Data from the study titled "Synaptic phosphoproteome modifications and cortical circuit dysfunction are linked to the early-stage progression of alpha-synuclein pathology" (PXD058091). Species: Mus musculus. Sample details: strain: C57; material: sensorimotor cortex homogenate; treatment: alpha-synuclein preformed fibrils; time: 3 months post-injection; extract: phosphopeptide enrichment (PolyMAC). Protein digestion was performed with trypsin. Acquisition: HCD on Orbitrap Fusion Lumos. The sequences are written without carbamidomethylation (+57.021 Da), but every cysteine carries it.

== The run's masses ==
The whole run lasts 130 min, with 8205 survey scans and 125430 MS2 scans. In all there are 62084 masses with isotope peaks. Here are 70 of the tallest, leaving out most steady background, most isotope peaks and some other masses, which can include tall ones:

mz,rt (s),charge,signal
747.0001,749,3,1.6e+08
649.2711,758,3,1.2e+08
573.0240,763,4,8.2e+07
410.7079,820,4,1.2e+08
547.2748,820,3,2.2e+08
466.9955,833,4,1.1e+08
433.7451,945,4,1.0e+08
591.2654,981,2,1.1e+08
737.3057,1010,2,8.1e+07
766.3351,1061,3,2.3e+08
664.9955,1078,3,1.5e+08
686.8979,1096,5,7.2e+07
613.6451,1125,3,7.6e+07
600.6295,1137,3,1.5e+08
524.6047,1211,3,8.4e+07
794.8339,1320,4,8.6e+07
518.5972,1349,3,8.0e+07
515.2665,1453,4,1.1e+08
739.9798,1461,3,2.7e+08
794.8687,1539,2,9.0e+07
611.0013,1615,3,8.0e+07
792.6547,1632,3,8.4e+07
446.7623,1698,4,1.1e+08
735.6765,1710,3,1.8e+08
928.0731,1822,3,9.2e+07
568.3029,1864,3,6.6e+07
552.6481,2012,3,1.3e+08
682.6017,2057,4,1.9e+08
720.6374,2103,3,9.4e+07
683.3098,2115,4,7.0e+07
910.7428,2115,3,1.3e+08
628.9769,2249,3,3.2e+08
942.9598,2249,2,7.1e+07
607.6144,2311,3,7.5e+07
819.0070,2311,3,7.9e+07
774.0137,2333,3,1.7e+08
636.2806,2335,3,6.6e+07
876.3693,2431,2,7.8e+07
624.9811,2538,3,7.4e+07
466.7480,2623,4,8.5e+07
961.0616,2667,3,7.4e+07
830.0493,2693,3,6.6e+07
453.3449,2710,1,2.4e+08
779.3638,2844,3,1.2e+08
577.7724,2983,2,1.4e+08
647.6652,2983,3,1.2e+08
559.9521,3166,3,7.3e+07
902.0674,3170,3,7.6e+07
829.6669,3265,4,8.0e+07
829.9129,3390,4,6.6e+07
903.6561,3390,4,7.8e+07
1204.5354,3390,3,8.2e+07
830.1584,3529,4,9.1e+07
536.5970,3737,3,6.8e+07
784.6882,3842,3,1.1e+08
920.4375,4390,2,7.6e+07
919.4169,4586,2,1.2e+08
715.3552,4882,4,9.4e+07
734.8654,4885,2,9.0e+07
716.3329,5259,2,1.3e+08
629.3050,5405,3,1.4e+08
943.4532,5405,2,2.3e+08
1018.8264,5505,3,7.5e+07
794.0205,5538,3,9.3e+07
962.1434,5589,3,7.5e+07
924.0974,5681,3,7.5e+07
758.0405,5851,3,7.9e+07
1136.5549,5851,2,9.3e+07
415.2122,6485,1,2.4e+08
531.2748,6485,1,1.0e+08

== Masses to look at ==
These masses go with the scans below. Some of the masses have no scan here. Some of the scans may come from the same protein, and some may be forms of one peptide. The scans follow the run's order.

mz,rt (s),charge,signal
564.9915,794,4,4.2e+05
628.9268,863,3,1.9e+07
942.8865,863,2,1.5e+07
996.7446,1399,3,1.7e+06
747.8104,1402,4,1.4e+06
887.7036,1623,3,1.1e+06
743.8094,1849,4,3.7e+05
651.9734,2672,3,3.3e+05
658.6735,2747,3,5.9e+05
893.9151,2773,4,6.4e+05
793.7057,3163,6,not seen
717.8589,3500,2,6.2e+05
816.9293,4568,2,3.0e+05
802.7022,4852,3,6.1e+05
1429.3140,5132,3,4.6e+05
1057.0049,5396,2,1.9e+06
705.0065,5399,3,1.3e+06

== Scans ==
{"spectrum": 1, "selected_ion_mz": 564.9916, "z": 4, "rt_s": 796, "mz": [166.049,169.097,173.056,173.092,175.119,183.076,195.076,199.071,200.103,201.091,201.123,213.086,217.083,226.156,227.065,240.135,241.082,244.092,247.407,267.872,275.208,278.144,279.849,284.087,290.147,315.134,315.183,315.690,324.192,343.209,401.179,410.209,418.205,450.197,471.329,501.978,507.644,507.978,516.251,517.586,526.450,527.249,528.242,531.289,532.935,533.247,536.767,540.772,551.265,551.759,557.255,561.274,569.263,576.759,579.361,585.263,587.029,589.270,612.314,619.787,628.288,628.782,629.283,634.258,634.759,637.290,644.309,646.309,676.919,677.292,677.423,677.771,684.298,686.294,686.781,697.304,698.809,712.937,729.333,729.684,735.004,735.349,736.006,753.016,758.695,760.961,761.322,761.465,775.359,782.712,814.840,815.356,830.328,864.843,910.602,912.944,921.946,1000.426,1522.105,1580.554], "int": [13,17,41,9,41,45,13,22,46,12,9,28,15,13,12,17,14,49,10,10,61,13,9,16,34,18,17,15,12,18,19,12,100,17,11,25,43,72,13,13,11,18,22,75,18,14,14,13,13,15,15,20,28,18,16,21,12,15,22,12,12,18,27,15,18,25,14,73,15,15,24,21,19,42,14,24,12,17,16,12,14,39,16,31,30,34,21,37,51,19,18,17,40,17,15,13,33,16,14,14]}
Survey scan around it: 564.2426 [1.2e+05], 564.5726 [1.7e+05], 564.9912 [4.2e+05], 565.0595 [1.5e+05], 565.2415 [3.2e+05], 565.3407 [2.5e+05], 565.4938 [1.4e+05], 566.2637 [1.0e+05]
First choice: TDRGTDDS(+79.97)PKNSQEDLQDR - weak; alternatively TDRGT(+79.97)DDSPKNSQEDLQDR - very weak; alternatively T(+79.97)DRGTDDSPKNSQEDLQDR - very weak
Positional isomers that this scan does not fully resolve.
Source protein: Transcription elongation factor A protein-like 3 (Tceal3, Q8R0A5) (or a close relative)
What each peak is, assuming the first: y1+ +R at 175.119, y2+ +D at 290.147, y3+ +Q at 418.205, y4+ +L at 531.289, y5+ +D at 646.309, y6+ +E at 775.359, b2+ +TD at 217.083, b11++ at 634.258, b12++ +S at 677.771, y3-NH3+ at 401.179, y3-NH3++ at 201.091, y5-NH3+ at 629.283, b2-H2O+ at 199.071, b6-NH3++ at 315.134, b8-H3PO4+ at 830.328, b10-H3PO4++ at 528.242, b11-H3PO4++ at 585.263, b12-H3PO4++ at 628.782, b15-H3PO4++ at 814.840, b11++ isotope at 634.759

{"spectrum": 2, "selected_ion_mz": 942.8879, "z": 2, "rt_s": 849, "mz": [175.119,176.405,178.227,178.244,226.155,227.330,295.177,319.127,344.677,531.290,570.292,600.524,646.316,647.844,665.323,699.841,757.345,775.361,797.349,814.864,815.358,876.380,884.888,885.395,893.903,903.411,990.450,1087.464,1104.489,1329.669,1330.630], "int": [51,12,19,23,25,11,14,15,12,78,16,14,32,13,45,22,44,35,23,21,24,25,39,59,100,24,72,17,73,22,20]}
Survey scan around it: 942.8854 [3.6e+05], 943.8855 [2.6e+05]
First choice: GTDDS(+79.97)PKNSQEDLQDR - very strong
Source protein: Transcription elongation factor A protein-like 3 (Tceal3, Q8R0A5) (or a close relative)
What each peak is: y1+ +R at 175.119, y4+ +LQD at 531.290, y5+ +D at 646.316, y6+ +E at 775.361, y7+ +Q at 903.411, y8+ +S at 990.450, y9+ +N at 1104.489, y11++ +PK at 665.323, y6-H2O+ at 757.345, y7-H2O+ at 885.395, y9-NH3+ at 1087.464, y12-H3PO4++ at 699.841, y14-H3PO4++ at 814.864, b8-H3PO4+ at 797.349, precursor-H3PO4++ at 893.903, int(PK) at 226.155

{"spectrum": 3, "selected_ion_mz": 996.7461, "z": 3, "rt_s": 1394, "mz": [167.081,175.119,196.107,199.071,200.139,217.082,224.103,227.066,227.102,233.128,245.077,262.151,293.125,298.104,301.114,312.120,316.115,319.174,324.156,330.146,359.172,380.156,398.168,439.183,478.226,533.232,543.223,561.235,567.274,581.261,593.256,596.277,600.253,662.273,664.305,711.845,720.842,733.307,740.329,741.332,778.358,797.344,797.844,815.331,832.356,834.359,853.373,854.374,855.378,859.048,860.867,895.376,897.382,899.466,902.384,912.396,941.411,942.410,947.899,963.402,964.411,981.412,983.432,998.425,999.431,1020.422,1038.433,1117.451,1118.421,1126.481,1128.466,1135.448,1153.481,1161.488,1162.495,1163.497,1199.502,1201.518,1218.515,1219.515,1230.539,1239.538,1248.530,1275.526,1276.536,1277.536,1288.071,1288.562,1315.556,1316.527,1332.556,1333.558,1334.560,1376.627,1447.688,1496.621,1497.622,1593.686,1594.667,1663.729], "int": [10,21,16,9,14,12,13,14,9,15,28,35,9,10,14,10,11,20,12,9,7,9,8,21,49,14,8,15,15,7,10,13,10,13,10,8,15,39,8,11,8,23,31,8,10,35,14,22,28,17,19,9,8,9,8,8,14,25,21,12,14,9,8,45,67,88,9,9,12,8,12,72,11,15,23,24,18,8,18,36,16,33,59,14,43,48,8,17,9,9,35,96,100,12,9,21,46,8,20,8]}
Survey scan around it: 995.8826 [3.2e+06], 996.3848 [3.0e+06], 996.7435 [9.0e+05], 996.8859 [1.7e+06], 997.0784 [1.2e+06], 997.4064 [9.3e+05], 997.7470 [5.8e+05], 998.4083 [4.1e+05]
First choice: EDAPPEDKES(+79.97)ESEAKLDGETASDSESR - strong
Source protein: Phosphatidate cytidylyltransferase 2 (Cds2, Q99L43)
What each peak is: y1+ +R at 175.119, y2+ +S at 262.151, y4+ +SE at 478.226, y5+ +D at 593.256, y9+ at 981.412, y10+ +G at 1038.433, b2+ +ED at 245.077, b3+ +A at 316.115, y6-H2O+ at 662.273, y7-H2O+ at 733.307, y8-H2O+ at 834.359, y9-H2O+ at 963.402, y10-H2O+ at 1020.422, y11-H2O+ at 1135.448, y12-H2O+ at 1248.530, y13-H2O+ at 1376.627, y16-H2O+ at 1663.729, y17-NH3++ at 897.382, y23-H3PO4++ at 1239.538, y24-H3PO4++ at 1288.071, b2-H2O+ at 227.066, b3-H2O+ at 298.104, a2+ at 217.082, int(PPE) at 324.156, int(PPED) at 439.183, int(PPEDK) at 567.274, y9-H2O+ isotope at 964.411, y24-H3PO4++ isotope at 1288.562

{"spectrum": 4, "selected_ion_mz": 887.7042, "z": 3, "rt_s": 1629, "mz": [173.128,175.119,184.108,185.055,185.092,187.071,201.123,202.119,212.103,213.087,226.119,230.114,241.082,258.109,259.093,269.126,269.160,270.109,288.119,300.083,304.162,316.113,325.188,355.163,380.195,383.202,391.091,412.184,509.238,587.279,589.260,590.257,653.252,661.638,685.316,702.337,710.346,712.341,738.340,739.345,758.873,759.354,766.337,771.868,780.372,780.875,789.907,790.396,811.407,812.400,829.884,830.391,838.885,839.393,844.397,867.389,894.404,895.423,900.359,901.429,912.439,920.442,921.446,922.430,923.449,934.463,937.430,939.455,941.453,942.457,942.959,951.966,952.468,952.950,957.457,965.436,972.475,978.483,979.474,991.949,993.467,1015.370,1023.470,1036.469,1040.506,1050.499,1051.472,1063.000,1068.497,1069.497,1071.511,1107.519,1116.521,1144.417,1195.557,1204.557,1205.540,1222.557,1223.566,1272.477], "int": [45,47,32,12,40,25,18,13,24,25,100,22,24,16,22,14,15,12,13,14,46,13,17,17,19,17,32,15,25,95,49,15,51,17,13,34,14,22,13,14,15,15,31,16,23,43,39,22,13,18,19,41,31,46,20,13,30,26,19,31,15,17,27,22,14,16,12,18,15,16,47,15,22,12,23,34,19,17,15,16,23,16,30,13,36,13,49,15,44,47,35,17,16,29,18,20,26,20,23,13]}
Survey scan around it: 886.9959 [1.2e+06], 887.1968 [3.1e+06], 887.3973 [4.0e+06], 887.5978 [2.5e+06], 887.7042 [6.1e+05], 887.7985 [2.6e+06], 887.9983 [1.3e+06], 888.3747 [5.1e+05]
First choice: SLNPQKS(+79.97)GEEEDSGSAAQLGM(+15.99)CNR - weak; alternatively S(+79.97)LNPQKSGEEEDSGSAAQLGM(+15.99)CNR - very weak; alternatively SLNPQKSGEEEDSGS(+79.97)AAQLGM(+15.99)CNR - very weak; alternatively SLNPQKSGEEEDS(+79.97)GSAAQLGM(+15.99)CNR - very weak
Positional isomers that this scan does not fully resolve.
Source protein: Huntingtin (Htt, P42859)
What each peak is, assuming the first: y1+ +R at 175.119, y5+ at 653.252, y6+ +L at 766.337, y7+ +Q at 894.404, y8+ +A at 965.436, y9+ +A at 1036.469, b2+ +SL at 201.123, y6-CH4SO+ at 702.337, y8-CH4SO+ at 901.429, y9-CH4SO+ at 972.475, y11-CH4SO+ at 1116.521, b9-H3PO4+ at 923.449, a2+ at 173.128

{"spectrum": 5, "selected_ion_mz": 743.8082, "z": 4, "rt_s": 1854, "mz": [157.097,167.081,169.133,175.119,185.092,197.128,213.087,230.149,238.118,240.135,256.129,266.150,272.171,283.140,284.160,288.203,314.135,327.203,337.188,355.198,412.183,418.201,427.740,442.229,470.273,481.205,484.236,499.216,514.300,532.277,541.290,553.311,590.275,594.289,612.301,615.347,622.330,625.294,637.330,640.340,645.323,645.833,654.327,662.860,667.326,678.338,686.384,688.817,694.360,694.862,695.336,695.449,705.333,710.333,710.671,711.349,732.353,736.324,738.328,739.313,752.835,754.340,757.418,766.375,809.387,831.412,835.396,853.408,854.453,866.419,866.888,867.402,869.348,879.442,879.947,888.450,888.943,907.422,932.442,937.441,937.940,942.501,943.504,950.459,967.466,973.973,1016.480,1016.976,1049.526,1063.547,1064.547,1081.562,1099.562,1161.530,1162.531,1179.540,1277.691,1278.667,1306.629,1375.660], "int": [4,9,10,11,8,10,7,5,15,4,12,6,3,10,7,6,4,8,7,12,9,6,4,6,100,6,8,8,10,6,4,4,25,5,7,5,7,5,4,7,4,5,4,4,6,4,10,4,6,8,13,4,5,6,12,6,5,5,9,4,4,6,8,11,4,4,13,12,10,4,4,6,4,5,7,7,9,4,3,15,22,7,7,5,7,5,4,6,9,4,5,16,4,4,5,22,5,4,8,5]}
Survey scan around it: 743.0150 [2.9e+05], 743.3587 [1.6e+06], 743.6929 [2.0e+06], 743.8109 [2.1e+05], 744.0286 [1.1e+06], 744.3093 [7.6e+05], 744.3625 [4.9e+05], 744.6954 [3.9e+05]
First choice: GTDDS(+79.97)PKNSQEDLQDRHVSSEEMMR at M+1 - very weak; alternatively GT(+79.97)DDSPKN(+0.98)SQEDLQDRHVSSEEMMR - very weak; alternatively GTDDSPKNS(+79.97)QEDLQDRHVSSEEMMR at M+1 - very weak; alternatively GT(+79.97)DDSPKNSQEDLQDRHVSSEEMMR at M+1 - very weak
Source protein: Transcription elongation factor A protein-like 3 (Tceal3, Q8R0A5) (or a close relative), if the peptide is right
What each peak is, assuming the first: y1+ +R at 175.119, y7+ at 869.348, y12++ at 752.835, y13++ +L at 809.387, y14++ +D at 866.888

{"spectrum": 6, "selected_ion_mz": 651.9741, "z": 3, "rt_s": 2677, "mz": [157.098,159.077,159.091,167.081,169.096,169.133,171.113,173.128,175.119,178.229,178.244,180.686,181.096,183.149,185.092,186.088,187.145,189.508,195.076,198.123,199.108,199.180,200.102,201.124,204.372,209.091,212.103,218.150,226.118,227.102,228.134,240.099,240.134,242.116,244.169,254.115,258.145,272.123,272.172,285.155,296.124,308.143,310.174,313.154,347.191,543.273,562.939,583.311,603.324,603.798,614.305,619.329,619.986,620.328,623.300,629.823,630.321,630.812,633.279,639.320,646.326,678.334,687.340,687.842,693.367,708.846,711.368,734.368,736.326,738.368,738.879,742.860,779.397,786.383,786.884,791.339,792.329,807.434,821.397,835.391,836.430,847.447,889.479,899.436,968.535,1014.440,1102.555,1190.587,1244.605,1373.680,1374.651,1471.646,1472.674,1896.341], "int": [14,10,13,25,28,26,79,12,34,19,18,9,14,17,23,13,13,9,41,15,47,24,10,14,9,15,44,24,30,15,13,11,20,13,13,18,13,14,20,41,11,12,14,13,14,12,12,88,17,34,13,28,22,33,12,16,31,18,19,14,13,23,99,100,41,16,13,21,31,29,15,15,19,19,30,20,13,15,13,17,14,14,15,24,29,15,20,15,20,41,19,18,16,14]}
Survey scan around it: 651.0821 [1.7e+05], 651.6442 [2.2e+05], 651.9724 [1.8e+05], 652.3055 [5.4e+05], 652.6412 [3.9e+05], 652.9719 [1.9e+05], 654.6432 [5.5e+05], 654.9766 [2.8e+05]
First choice: AVNPTPSSWS(+79.97)LDSGKEAK - strong; alternatively AVNPTPSS(+79.97)WSLDSGKEAK - very weak
Positional isomers that this scan does not fully resolve.
Source protein: Dedicator of cytokinesis protein 4 (Dock4, P59764)
What each peak is, assuming the first: y2+ +AK at 218.150, y3+ +E at 347.191, y6++ +SGK at 310.174, y7+ +D at 734.368, y8+ +L at 847.447, y9+ +S(+79.97) at 1014.440, y13+ at 1471.646, y13++ at 736.326, b2+ +AV at 171.113, b3+ +N at 285.155, y2-NH3+ at 201.124, y5-NH3++ at 258.145, y10-H3PO4+ at 1102.555, y13-H3PO4+ at 1373.680, y13-H3PO4++ at 687.340, y15-H3PO4++ at 786.383, int(PSS-H2O) at 254.115, int(PSS) at 272.123, immonium W at 159.091, y13-H3PO4++ isotope at 687.842, y15-H3PO4++ isotope at 786.884

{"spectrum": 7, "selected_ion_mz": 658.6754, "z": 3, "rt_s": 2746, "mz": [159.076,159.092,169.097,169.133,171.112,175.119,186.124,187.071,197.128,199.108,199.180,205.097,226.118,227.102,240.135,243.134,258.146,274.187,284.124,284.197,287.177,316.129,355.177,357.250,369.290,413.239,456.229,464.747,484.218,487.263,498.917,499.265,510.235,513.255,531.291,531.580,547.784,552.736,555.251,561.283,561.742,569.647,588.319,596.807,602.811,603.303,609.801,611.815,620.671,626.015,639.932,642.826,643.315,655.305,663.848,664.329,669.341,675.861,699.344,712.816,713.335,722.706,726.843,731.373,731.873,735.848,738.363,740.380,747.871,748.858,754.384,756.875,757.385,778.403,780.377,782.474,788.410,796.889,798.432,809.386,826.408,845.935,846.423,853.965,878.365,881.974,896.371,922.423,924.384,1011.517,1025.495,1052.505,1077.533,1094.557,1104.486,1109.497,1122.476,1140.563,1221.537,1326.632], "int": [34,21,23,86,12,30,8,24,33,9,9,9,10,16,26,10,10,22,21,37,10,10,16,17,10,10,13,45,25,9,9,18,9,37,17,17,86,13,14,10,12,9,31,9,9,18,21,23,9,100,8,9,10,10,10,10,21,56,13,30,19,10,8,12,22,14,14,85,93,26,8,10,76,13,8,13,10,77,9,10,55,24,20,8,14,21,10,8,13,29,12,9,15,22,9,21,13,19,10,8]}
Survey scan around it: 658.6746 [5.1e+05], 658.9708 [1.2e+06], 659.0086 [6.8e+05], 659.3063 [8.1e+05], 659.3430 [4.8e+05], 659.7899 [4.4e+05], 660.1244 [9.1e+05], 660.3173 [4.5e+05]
First choice: LGIIEKQPS(+79.97)PEELRER - very strong
Source protein: Protein PRRC2C (Prrc2c, Q3TLH4)
What each peak is: y1+ +R at 175.119, y4++ +LRE at 287.177, y7++ +PEE at 464.747, b2+ +LG at 171.112, b3+ +I at 284.197, b7+ at 782.474, y7-NH3++ at 456.229, y9-H3PO4+ at 1094.557, y9-H3PO4++ at 547.784, y10-H3PO4++ at 611.815, y11-H3PO4++ at 675.861, y12-H3PO4++ at 740.380, y15-H3PO4++ at 881.974, precursor-H3PO4+++ at 626.015, int(GIIE) at 413.239

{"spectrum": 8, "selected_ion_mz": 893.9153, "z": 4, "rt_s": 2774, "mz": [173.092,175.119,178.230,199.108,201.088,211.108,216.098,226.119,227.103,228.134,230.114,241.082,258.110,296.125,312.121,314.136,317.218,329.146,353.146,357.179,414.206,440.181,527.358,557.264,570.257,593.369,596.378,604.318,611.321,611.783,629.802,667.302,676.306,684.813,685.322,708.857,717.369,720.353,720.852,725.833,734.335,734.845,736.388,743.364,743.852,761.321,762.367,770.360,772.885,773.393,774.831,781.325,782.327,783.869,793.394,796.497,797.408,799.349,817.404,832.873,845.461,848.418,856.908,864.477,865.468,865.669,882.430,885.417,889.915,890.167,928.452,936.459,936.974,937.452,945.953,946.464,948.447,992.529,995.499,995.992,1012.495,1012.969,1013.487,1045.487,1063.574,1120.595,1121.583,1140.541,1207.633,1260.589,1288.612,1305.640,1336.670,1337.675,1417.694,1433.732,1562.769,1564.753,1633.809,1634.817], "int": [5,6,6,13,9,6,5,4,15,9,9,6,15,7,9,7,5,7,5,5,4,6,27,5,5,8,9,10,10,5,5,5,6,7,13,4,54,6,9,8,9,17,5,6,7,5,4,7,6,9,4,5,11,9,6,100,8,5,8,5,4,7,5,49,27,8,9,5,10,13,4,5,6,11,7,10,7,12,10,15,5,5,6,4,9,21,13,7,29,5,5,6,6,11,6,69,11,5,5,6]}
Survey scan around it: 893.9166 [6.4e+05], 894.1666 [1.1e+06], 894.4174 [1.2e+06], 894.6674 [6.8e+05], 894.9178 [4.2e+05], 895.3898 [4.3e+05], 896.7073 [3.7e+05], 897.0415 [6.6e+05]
First choice: QDS(+79.97)NRSEKETTQVVQEAEPESGAQPRPGYFK - very weak; alternatively QDSNRS(+79.97)EKETTQVVQEAEPESGAQPRPGYFK - very weak; alternatively QDSNRSEKETT(+79.97)QVVQEAEPESGAQPRPGYFK - very weak; alternatively QDSNRSEKET(+79.97)TQVVQEAEPESGAQPRPGYFK - very weak
Positional isomers that this scan does not fully resolve.
Source protein: Protein PRRC2C (Prrc2c, Q3TLH4)
What each peak is, assuming the first: y5+ at 611.321, y7+ +PR at 864.477, y8+ +Q at 992.529, y9+ +A at 1063.574, y10+ +G at 1120.595, y11+ +S at 1207.633, y11++ at 604.318, y12+ +E at 1336.670, y13+ +P at 1433.732, y13++ at 717.369, y14+ +E at 1562.769, y15+ +A at 1633.809, y15++ at 817.404, y17++ +QE at 945.953, y18++ +V at 995.499, y21+++ +TQV at 773.393, y13-NH3++ at 708.857, y14-H2O++ at 772.885, y17-NH3++ at 937.452, b7-H3PO4+ at 799.349, b11-H3PO4++ at 629.802, b13-H3PO4++ at 743.364, b14-H2O++ at 832.873, b15-H3PO4++ at 856.908, a2+ at 216.098, int(PES-H2O) at 296.125, int(PES) at 314.136, int(QEA) at 329.146, int(VQE) at 357.179, int(PESGAQ) at 570.257, y18++ isotope at 995.992, y15+ isotope at 1634.817

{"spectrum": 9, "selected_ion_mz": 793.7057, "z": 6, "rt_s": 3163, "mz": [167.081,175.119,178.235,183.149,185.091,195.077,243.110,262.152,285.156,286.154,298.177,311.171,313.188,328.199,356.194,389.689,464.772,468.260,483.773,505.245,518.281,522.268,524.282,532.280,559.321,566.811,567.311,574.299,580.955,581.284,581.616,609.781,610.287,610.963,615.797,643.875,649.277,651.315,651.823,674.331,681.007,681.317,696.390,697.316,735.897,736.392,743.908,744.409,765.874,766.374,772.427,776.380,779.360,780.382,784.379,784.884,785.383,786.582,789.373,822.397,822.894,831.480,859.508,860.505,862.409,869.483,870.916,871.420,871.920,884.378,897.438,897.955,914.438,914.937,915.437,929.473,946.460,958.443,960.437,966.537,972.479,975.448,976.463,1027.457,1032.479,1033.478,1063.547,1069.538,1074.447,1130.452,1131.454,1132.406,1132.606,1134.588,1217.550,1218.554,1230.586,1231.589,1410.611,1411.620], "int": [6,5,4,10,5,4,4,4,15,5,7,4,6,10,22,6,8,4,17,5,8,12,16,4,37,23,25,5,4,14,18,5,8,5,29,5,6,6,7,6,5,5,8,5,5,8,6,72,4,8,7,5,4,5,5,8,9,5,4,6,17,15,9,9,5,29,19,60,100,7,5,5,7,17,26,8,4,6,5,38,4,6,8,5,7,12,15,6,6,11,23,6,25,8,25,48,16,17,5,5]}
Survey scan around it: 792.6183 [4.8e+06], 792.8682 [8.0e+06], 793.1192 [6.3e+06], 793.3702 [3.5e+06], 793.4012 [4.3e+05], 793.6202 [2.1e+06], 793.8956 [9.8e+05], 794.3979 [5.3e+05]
First choice: unassigned

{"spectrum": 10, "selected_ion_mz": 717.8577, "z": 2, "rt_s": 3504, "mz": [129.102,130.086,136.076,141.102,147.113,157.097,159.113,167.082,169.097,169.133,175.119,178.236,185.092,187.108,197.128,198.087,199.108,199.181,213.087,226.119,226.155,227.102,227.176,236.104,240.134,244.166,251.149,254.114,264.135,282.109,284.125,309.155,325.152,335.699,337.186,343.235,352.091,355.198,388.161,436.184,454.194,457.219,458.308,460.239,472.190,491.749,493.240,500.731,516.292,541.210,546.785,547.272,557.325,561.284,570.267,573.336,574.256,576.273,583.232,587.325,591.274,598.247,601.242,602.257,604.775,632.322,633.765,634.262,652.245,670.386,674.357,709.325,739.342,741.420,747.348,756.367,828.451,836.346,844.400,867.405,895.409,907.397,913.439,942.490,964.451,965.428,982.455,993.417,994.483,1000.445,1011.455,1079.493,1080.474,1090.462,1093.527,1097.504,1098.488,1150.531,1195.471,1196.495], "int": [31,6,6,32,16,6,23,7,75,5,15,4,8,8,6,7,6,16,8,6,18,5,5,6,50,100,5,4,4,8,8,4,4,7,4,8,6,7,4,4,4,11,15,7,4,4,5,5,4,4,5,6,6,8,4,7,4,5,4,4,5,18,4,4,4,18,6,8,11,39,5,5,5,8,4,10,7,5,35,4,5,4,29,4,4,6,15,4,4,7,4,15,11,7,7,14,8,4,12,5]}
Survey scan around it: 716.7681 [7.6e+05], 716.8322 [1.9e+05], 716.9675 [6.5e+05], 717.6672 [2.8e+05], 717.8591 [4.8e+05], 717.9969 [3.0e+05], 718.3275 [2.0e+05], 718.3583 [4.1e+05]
First choice: LLQS(+79.97)PCVDVVPK - very strong
Source protein: Sodium-coupled neutral amino acid transporter 7 (Slc38a7, Q8BWH0)
What each peak is: y1+ +K at 147.113, y2+ +P at 244.166, y3+ +V at 343.235, y5+ +DV at 557.325, y9+ at 1080.474, y10++ +Q at 604.775, b2+ +LL at 227.176, b8+ at 993.417, y1-H2O+ at 129.102, y1-NH3+ at 130.086, y2-H2O+ at 226.155, b5-NH3+ at 602.257, a2+ at 199.181

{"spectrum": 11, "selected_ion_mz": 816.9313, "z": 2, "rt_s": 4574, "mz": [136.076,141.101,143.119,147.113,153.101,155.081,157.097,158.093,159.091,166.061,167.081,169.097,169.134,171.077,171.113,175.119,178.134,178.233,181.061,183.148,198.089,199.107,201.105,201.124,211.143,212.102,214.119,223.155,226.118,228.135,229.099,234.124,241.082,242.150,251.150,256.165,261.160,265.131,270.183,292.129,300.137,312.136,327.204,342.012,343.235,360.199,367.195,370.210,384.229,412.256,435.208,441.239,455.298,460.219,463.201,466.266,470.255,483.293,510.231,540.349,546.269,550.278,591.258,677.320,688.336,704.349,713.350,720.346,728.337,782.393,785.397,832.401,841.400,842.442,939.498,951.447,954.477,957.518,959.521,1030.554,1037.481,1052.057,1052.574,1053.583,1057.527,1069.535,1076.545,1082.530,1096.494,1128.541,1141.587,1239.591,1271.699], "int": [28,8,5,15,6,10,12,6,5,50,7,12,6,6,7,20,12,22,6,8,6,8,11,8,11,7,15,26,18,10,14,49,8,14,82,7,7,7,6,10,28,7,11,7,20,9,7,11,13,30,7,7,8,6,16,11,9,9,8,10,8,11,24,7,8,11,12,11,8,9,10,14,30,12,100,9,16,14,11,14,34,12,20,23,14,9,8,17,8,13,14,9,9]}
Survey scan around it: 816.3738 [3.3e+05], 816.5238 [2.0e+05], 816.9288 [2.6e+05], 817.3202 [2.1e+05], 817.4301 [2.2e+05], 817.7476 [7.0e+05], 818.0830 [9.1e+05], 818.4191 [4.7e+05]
First choice: GVVNILPGSGS(+79.97)LVGQR - weak; alternatively GVVNILPGS(+79.97)GSLVGQR - very weak
Positional isomers that this scan does not fully resolve.
Source protein: Cytosolic 10-formyltetrahydrofolate dehydrogenase (Aldh1l1, Q8R0Y6)
What each peak is, assuming the first: y1+ +R at 175.119, y3+ +GQ at 360.199, y10+ at 1037.481, b2+ +GV at 157.097, b3+ +V at 256.165, b4+ +N at 370.210, b5+ +I at 483.293, y1-NH3+ at 158.093, y9-H3PO4+ at 842.442, y10-H3PO4+ at 939.498, y10-H3PO4++ at 470.255, b5-NH3+ at 466.266, a5+ at 455.298, int(LVG) at 270.183, int(VNI) at 327.204

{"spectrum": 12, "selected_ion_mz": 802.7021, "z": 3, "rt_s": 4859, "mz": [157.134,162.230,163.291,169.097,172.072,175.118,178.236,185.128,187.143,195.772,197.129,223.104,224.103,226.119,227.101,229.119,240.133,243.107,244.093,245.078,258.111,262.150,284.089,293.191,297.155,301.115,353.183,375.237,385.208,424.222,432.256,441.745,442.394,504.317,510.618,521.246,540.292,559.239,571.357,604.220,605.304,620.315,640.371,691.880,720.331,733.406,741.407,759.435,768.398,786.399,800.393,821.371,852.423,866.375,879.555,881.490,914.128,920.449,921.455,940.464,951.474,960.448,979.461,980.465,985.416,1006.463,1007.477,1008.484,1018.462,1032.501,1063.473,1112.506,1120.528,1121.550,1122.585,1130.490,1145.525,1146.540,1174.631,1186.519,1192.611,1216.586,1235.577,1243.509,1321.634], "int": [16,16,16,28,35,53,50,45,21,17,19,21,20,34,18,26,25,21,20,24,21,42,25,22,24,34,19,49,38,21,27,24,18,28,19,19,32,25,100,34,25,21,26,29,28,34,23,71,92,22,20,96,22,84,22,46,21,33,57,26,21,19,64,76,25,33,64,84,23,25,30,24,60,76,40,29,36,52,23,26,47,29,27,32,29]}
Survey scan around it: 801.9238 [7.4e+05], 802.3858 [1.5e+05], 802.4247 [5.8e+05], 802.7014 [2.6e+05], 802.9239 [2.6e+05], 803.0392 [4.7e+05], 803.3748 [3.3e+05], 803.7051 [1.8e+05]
First choice: GRSGS(+79.97)IVELLAGGGSSCS(+79.97)PVLSR - moderate; alternatively GRS(+79.97)GSIVELLAGGGSSCS(+79.97)PVLSR - very weak
Positional isomers that this scan does not fully resolve.
Source protein: Huntingtin (Htt, P42859)
What each peak is, assuming the first: y1+ +R at 175.118, y2+ +S at 262.150, y3+ +L at 375.237, y5+ +PV at 571.357, y8+ +SCS(+79.97) at 985.416, y12+ at 1243.509, b8+ at 866.375, b9+ +L at 979.461, y6-H3PO4+ at 640.371, y12-H3PO4+ at 1145.525, y16-H3PO4++ at 786.399, b6-H3PO4+ at 540.292, b8-H3PO4+ at 768.398, b9-H3PO4+ at 881.490, int(GGG) at 172.072, int(AGGG) at 243.107, b9+ isotope at 980.465

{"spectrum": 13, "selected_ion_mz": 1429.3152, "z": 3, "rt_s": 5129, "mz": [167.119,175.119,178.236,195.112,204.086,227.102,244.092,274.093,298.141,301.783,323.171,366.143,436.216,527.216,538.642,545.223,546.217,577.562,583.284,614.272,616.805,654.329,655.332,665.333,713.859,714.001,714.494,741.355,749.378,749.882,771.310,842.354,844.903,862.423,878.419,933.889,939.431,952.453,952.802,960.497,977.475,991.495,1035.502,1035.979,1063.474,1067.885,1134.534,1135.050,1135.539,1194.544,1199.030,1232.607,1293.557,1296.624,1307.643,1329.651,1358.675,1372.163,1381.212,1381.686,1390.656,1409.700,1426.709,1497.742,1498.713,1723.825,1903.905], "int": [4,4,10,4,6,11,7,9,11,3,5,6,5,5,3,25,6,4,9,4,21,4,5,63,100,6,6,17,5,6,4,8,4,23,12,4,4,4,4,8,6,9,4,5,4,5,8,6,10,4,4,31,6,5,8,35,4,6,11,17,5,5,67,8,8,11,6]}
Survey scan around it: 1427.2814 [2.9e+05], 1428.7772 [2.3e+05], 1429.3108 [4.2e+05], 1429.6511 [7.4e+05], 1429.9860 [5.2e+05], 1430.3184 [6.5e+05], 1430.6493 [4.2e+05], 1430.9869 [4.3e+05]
First choice: DQAT(+79.97)SMSQLHLICGGPLEPTSSGDPEAPPPGSLHSAFSSSR - strong
What each peak is: y1+ +R at 175.119, y4+ +SSS at 436.216, y5+ +F at 583.284, y6+ +A at 654.329, y7+ +S at 741.355, y8+ +H at 878.419, y9+ +L at 991.495, y11+ +GS at 1135.539, y12+ +P at 1232.607, y12++ at 616.805, y13+ +P at 1329.651, y13++ at 665.333, y14+ +P at 1426.709, y14++ at 713.859, y15+ +A at 1497.742, y15++ at 749.378, y17+ +PE at 1723.825, y17++ at 862.423, y23++ at 1134.534, b2+ +DQ at 244.092, y14-NH3+ at 1409.700, y19-H2O++ at 939.431, b11-H3PO4+ at 1194.544, b12-H3PO4+ at 1307.643, int(PP-CO) at 167.119, int(PP) at 195.112, int(EP) at 227.102, int(PEA) at 298.141, int(PTSSGD) at 545.223, y15++ isotope at 749.882

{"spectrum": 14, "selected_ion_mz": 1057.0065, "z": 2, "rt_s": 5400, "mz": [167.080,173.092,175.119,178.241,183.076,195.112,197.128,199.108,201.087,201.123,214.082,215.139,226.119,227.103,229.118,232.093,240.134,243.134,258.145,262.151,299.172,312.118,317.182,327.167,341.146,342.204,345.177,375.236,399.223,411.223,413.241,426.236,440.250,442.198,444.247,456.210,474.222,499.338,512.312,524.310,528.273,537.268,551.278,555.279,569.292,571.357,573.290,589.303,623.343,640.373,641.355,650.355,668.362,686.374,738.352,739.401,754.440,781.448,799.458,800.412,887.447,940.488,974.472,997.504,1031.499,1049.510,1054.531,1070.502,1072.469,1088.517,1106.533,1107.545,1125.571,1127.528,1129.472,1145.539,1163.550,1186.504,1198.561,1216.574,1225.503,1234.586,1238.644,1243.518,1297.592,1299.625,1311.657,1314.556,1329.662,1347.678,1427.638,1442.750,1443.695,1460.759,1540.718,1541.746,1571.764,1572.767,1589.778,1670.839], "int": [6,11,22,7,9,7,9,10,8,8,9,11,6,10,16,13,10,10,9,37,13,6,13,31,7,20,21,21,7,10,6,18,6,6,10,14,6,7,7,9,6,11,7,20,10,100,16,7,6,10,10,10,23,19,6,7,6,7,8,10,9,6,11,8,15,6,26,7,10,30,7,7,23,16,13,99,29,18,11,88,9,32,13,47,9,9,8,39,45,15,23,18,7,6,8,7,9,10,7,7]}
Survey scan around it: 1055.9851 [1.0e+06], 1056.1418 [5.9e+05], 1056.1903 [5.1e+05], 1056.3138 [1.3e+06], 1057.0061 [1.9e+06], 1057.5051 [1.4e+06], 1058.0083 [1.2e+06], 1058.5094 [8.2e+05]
First choice: SGSIVELLAGGGSSCS(+79.97)PVLSR - very strong
Source protein: Huntingtin (Htt, P42859)
What each peak is: y1+ +R at 175.119, y2+ +S at 262.151, y3+ +L at 375.236, y5+ +PV at 571.357, y6+ +S(+79.97) at 738.352, y10+ at 1129.472, y11+ +G at 1186.504, y12+ +G at 1243.518, y13+ +A at 1314.556, y14+ +L at 1427.638, y15+ +L at 1540.718, b3+ +SGS at 232.093, b4+ +I at 345.177, b5+ +V at 444.247, b6+ +E at 573.290, b7+ +L at 686.374, b8+ +L at 799.458, y6-H3PO4+ at 640.373, y7-H3PO4+ at 800.412, y8-H3PO4+ at 887.447, y9-H3PO4+ at 974.472, y10-H3PO4+ at 1031.499, y11-H3PO4+ at 1088.517, y12-H3PO4+ at 1145.539, y12-H2O+ at 1225.503, y13-H3PO4+ at 1216.574, y14-H3PO4+ at 1329.662, y15-H3PO4+ at 1442.750, b3-H2O+ at 214.082, b4-H2O+ at 327.167, b5-H2O+ at 426.236, b6-H2O+ at 555.279, b7-H2O+ at 668.362, b8-H2O+ at 781.448, a4+ at 317.182, int(PV) at 197.128, int(SI) at 201.123, int(EL-CO) at 215.139, int(VE) at 229.118, int(GSI-H2O) at 240.134, int(EL) at 243.134, int(GSI) at 258.145, int(LAGG) at 299.172, int(IVE) at 342.204

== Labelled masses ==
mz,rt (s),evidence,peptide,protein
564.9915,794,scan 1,TDRGTDDS(+79.97)PKNSQEDLQDR (site uncertain),Tceal3 (or a close relative)
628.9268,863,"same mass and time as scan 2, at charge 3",GTDDS(+79.97)PKNSQEDLQDR,Tceal3 (or a close relative)
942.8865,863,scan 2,GTDDS(+79.97)PKNSQEDLQDR,Tceal3 (or a close relative)
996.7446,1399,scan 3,EDAPPEDKES(+79.97)ESEAKLDGETASDSESR,Cds2
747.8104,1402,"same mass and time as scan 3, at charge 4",EDAPPEDKES(+79.97)ESEAKLDGETASDSESR,Cds2
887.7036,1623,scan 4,SLNPQKS(+79.97)GEEEDSGSAAQLGM(+15.99)CNR (site uncertain),Htt
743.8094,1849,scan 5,GTDDS(+79.97)PKNSQEDLQDRHVSSEEMMR at M+1 (only a guess),"Tceal3 (or a close relative), if the peptide is right"
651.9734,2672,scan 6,AVNPTPSSWS(+79.97)LDSGKEAK (site uncertain),Dock4
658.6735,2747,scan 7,LGIIEKQPS(+79.97)PEELRER,Prrc2c
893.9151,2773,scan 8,QDS(+79.97)NRSEKETTQVVQEAEPESGAQPRPGYFK (site uncertain),Prrc2c
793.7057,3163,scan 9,not assigned,-
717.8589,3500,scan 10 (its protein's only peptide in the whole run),LLQS(+79.97)PCVDVVPK,Slc38a7 (rests on one peptide)
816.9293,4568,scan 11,GVVNILPGSGS(+79.97)LVGQR (site uncertain),Aldh1l1
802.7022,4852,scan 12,GRSGS(+79.97)IVELLAGGGSSCS(+79.97)PVLSR (site uncertain),Htt
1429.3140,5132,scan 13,DQAT(+79.97)SMSQLHLICGGPLEPTSSGDPEAPPPGSLHSAFSSSR,-
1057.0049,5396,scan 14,SGSIVELLAGGGSSCS(+79.97)PVLSR,Htt
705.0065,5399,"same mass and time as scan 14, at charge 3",SGSIVELLAGGGSSCS(+79.97)PVLSR,Htt

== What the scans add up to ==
- Scans 1 and 2: 2 peptides of Transcription elongation factor A protein-like 3 (Tceal3, Q8R0A5). These scans cover residues 113-131 of its 200 residues. Each could also come from a close relative. Scan 5 may belong here too.
- Scans 4, 12 and 14: 3 peptides of Huntingtin (Htt, P42859). These scans cover residues 394-416 and 1847-1870 of its 3119 residues.
- Scans 7 and 8: 2 peptides of Protein PRRC2C (Prrc2c, Q3TLH4). These scans cover residues 493-508 and 608-638 of its 2846 residues.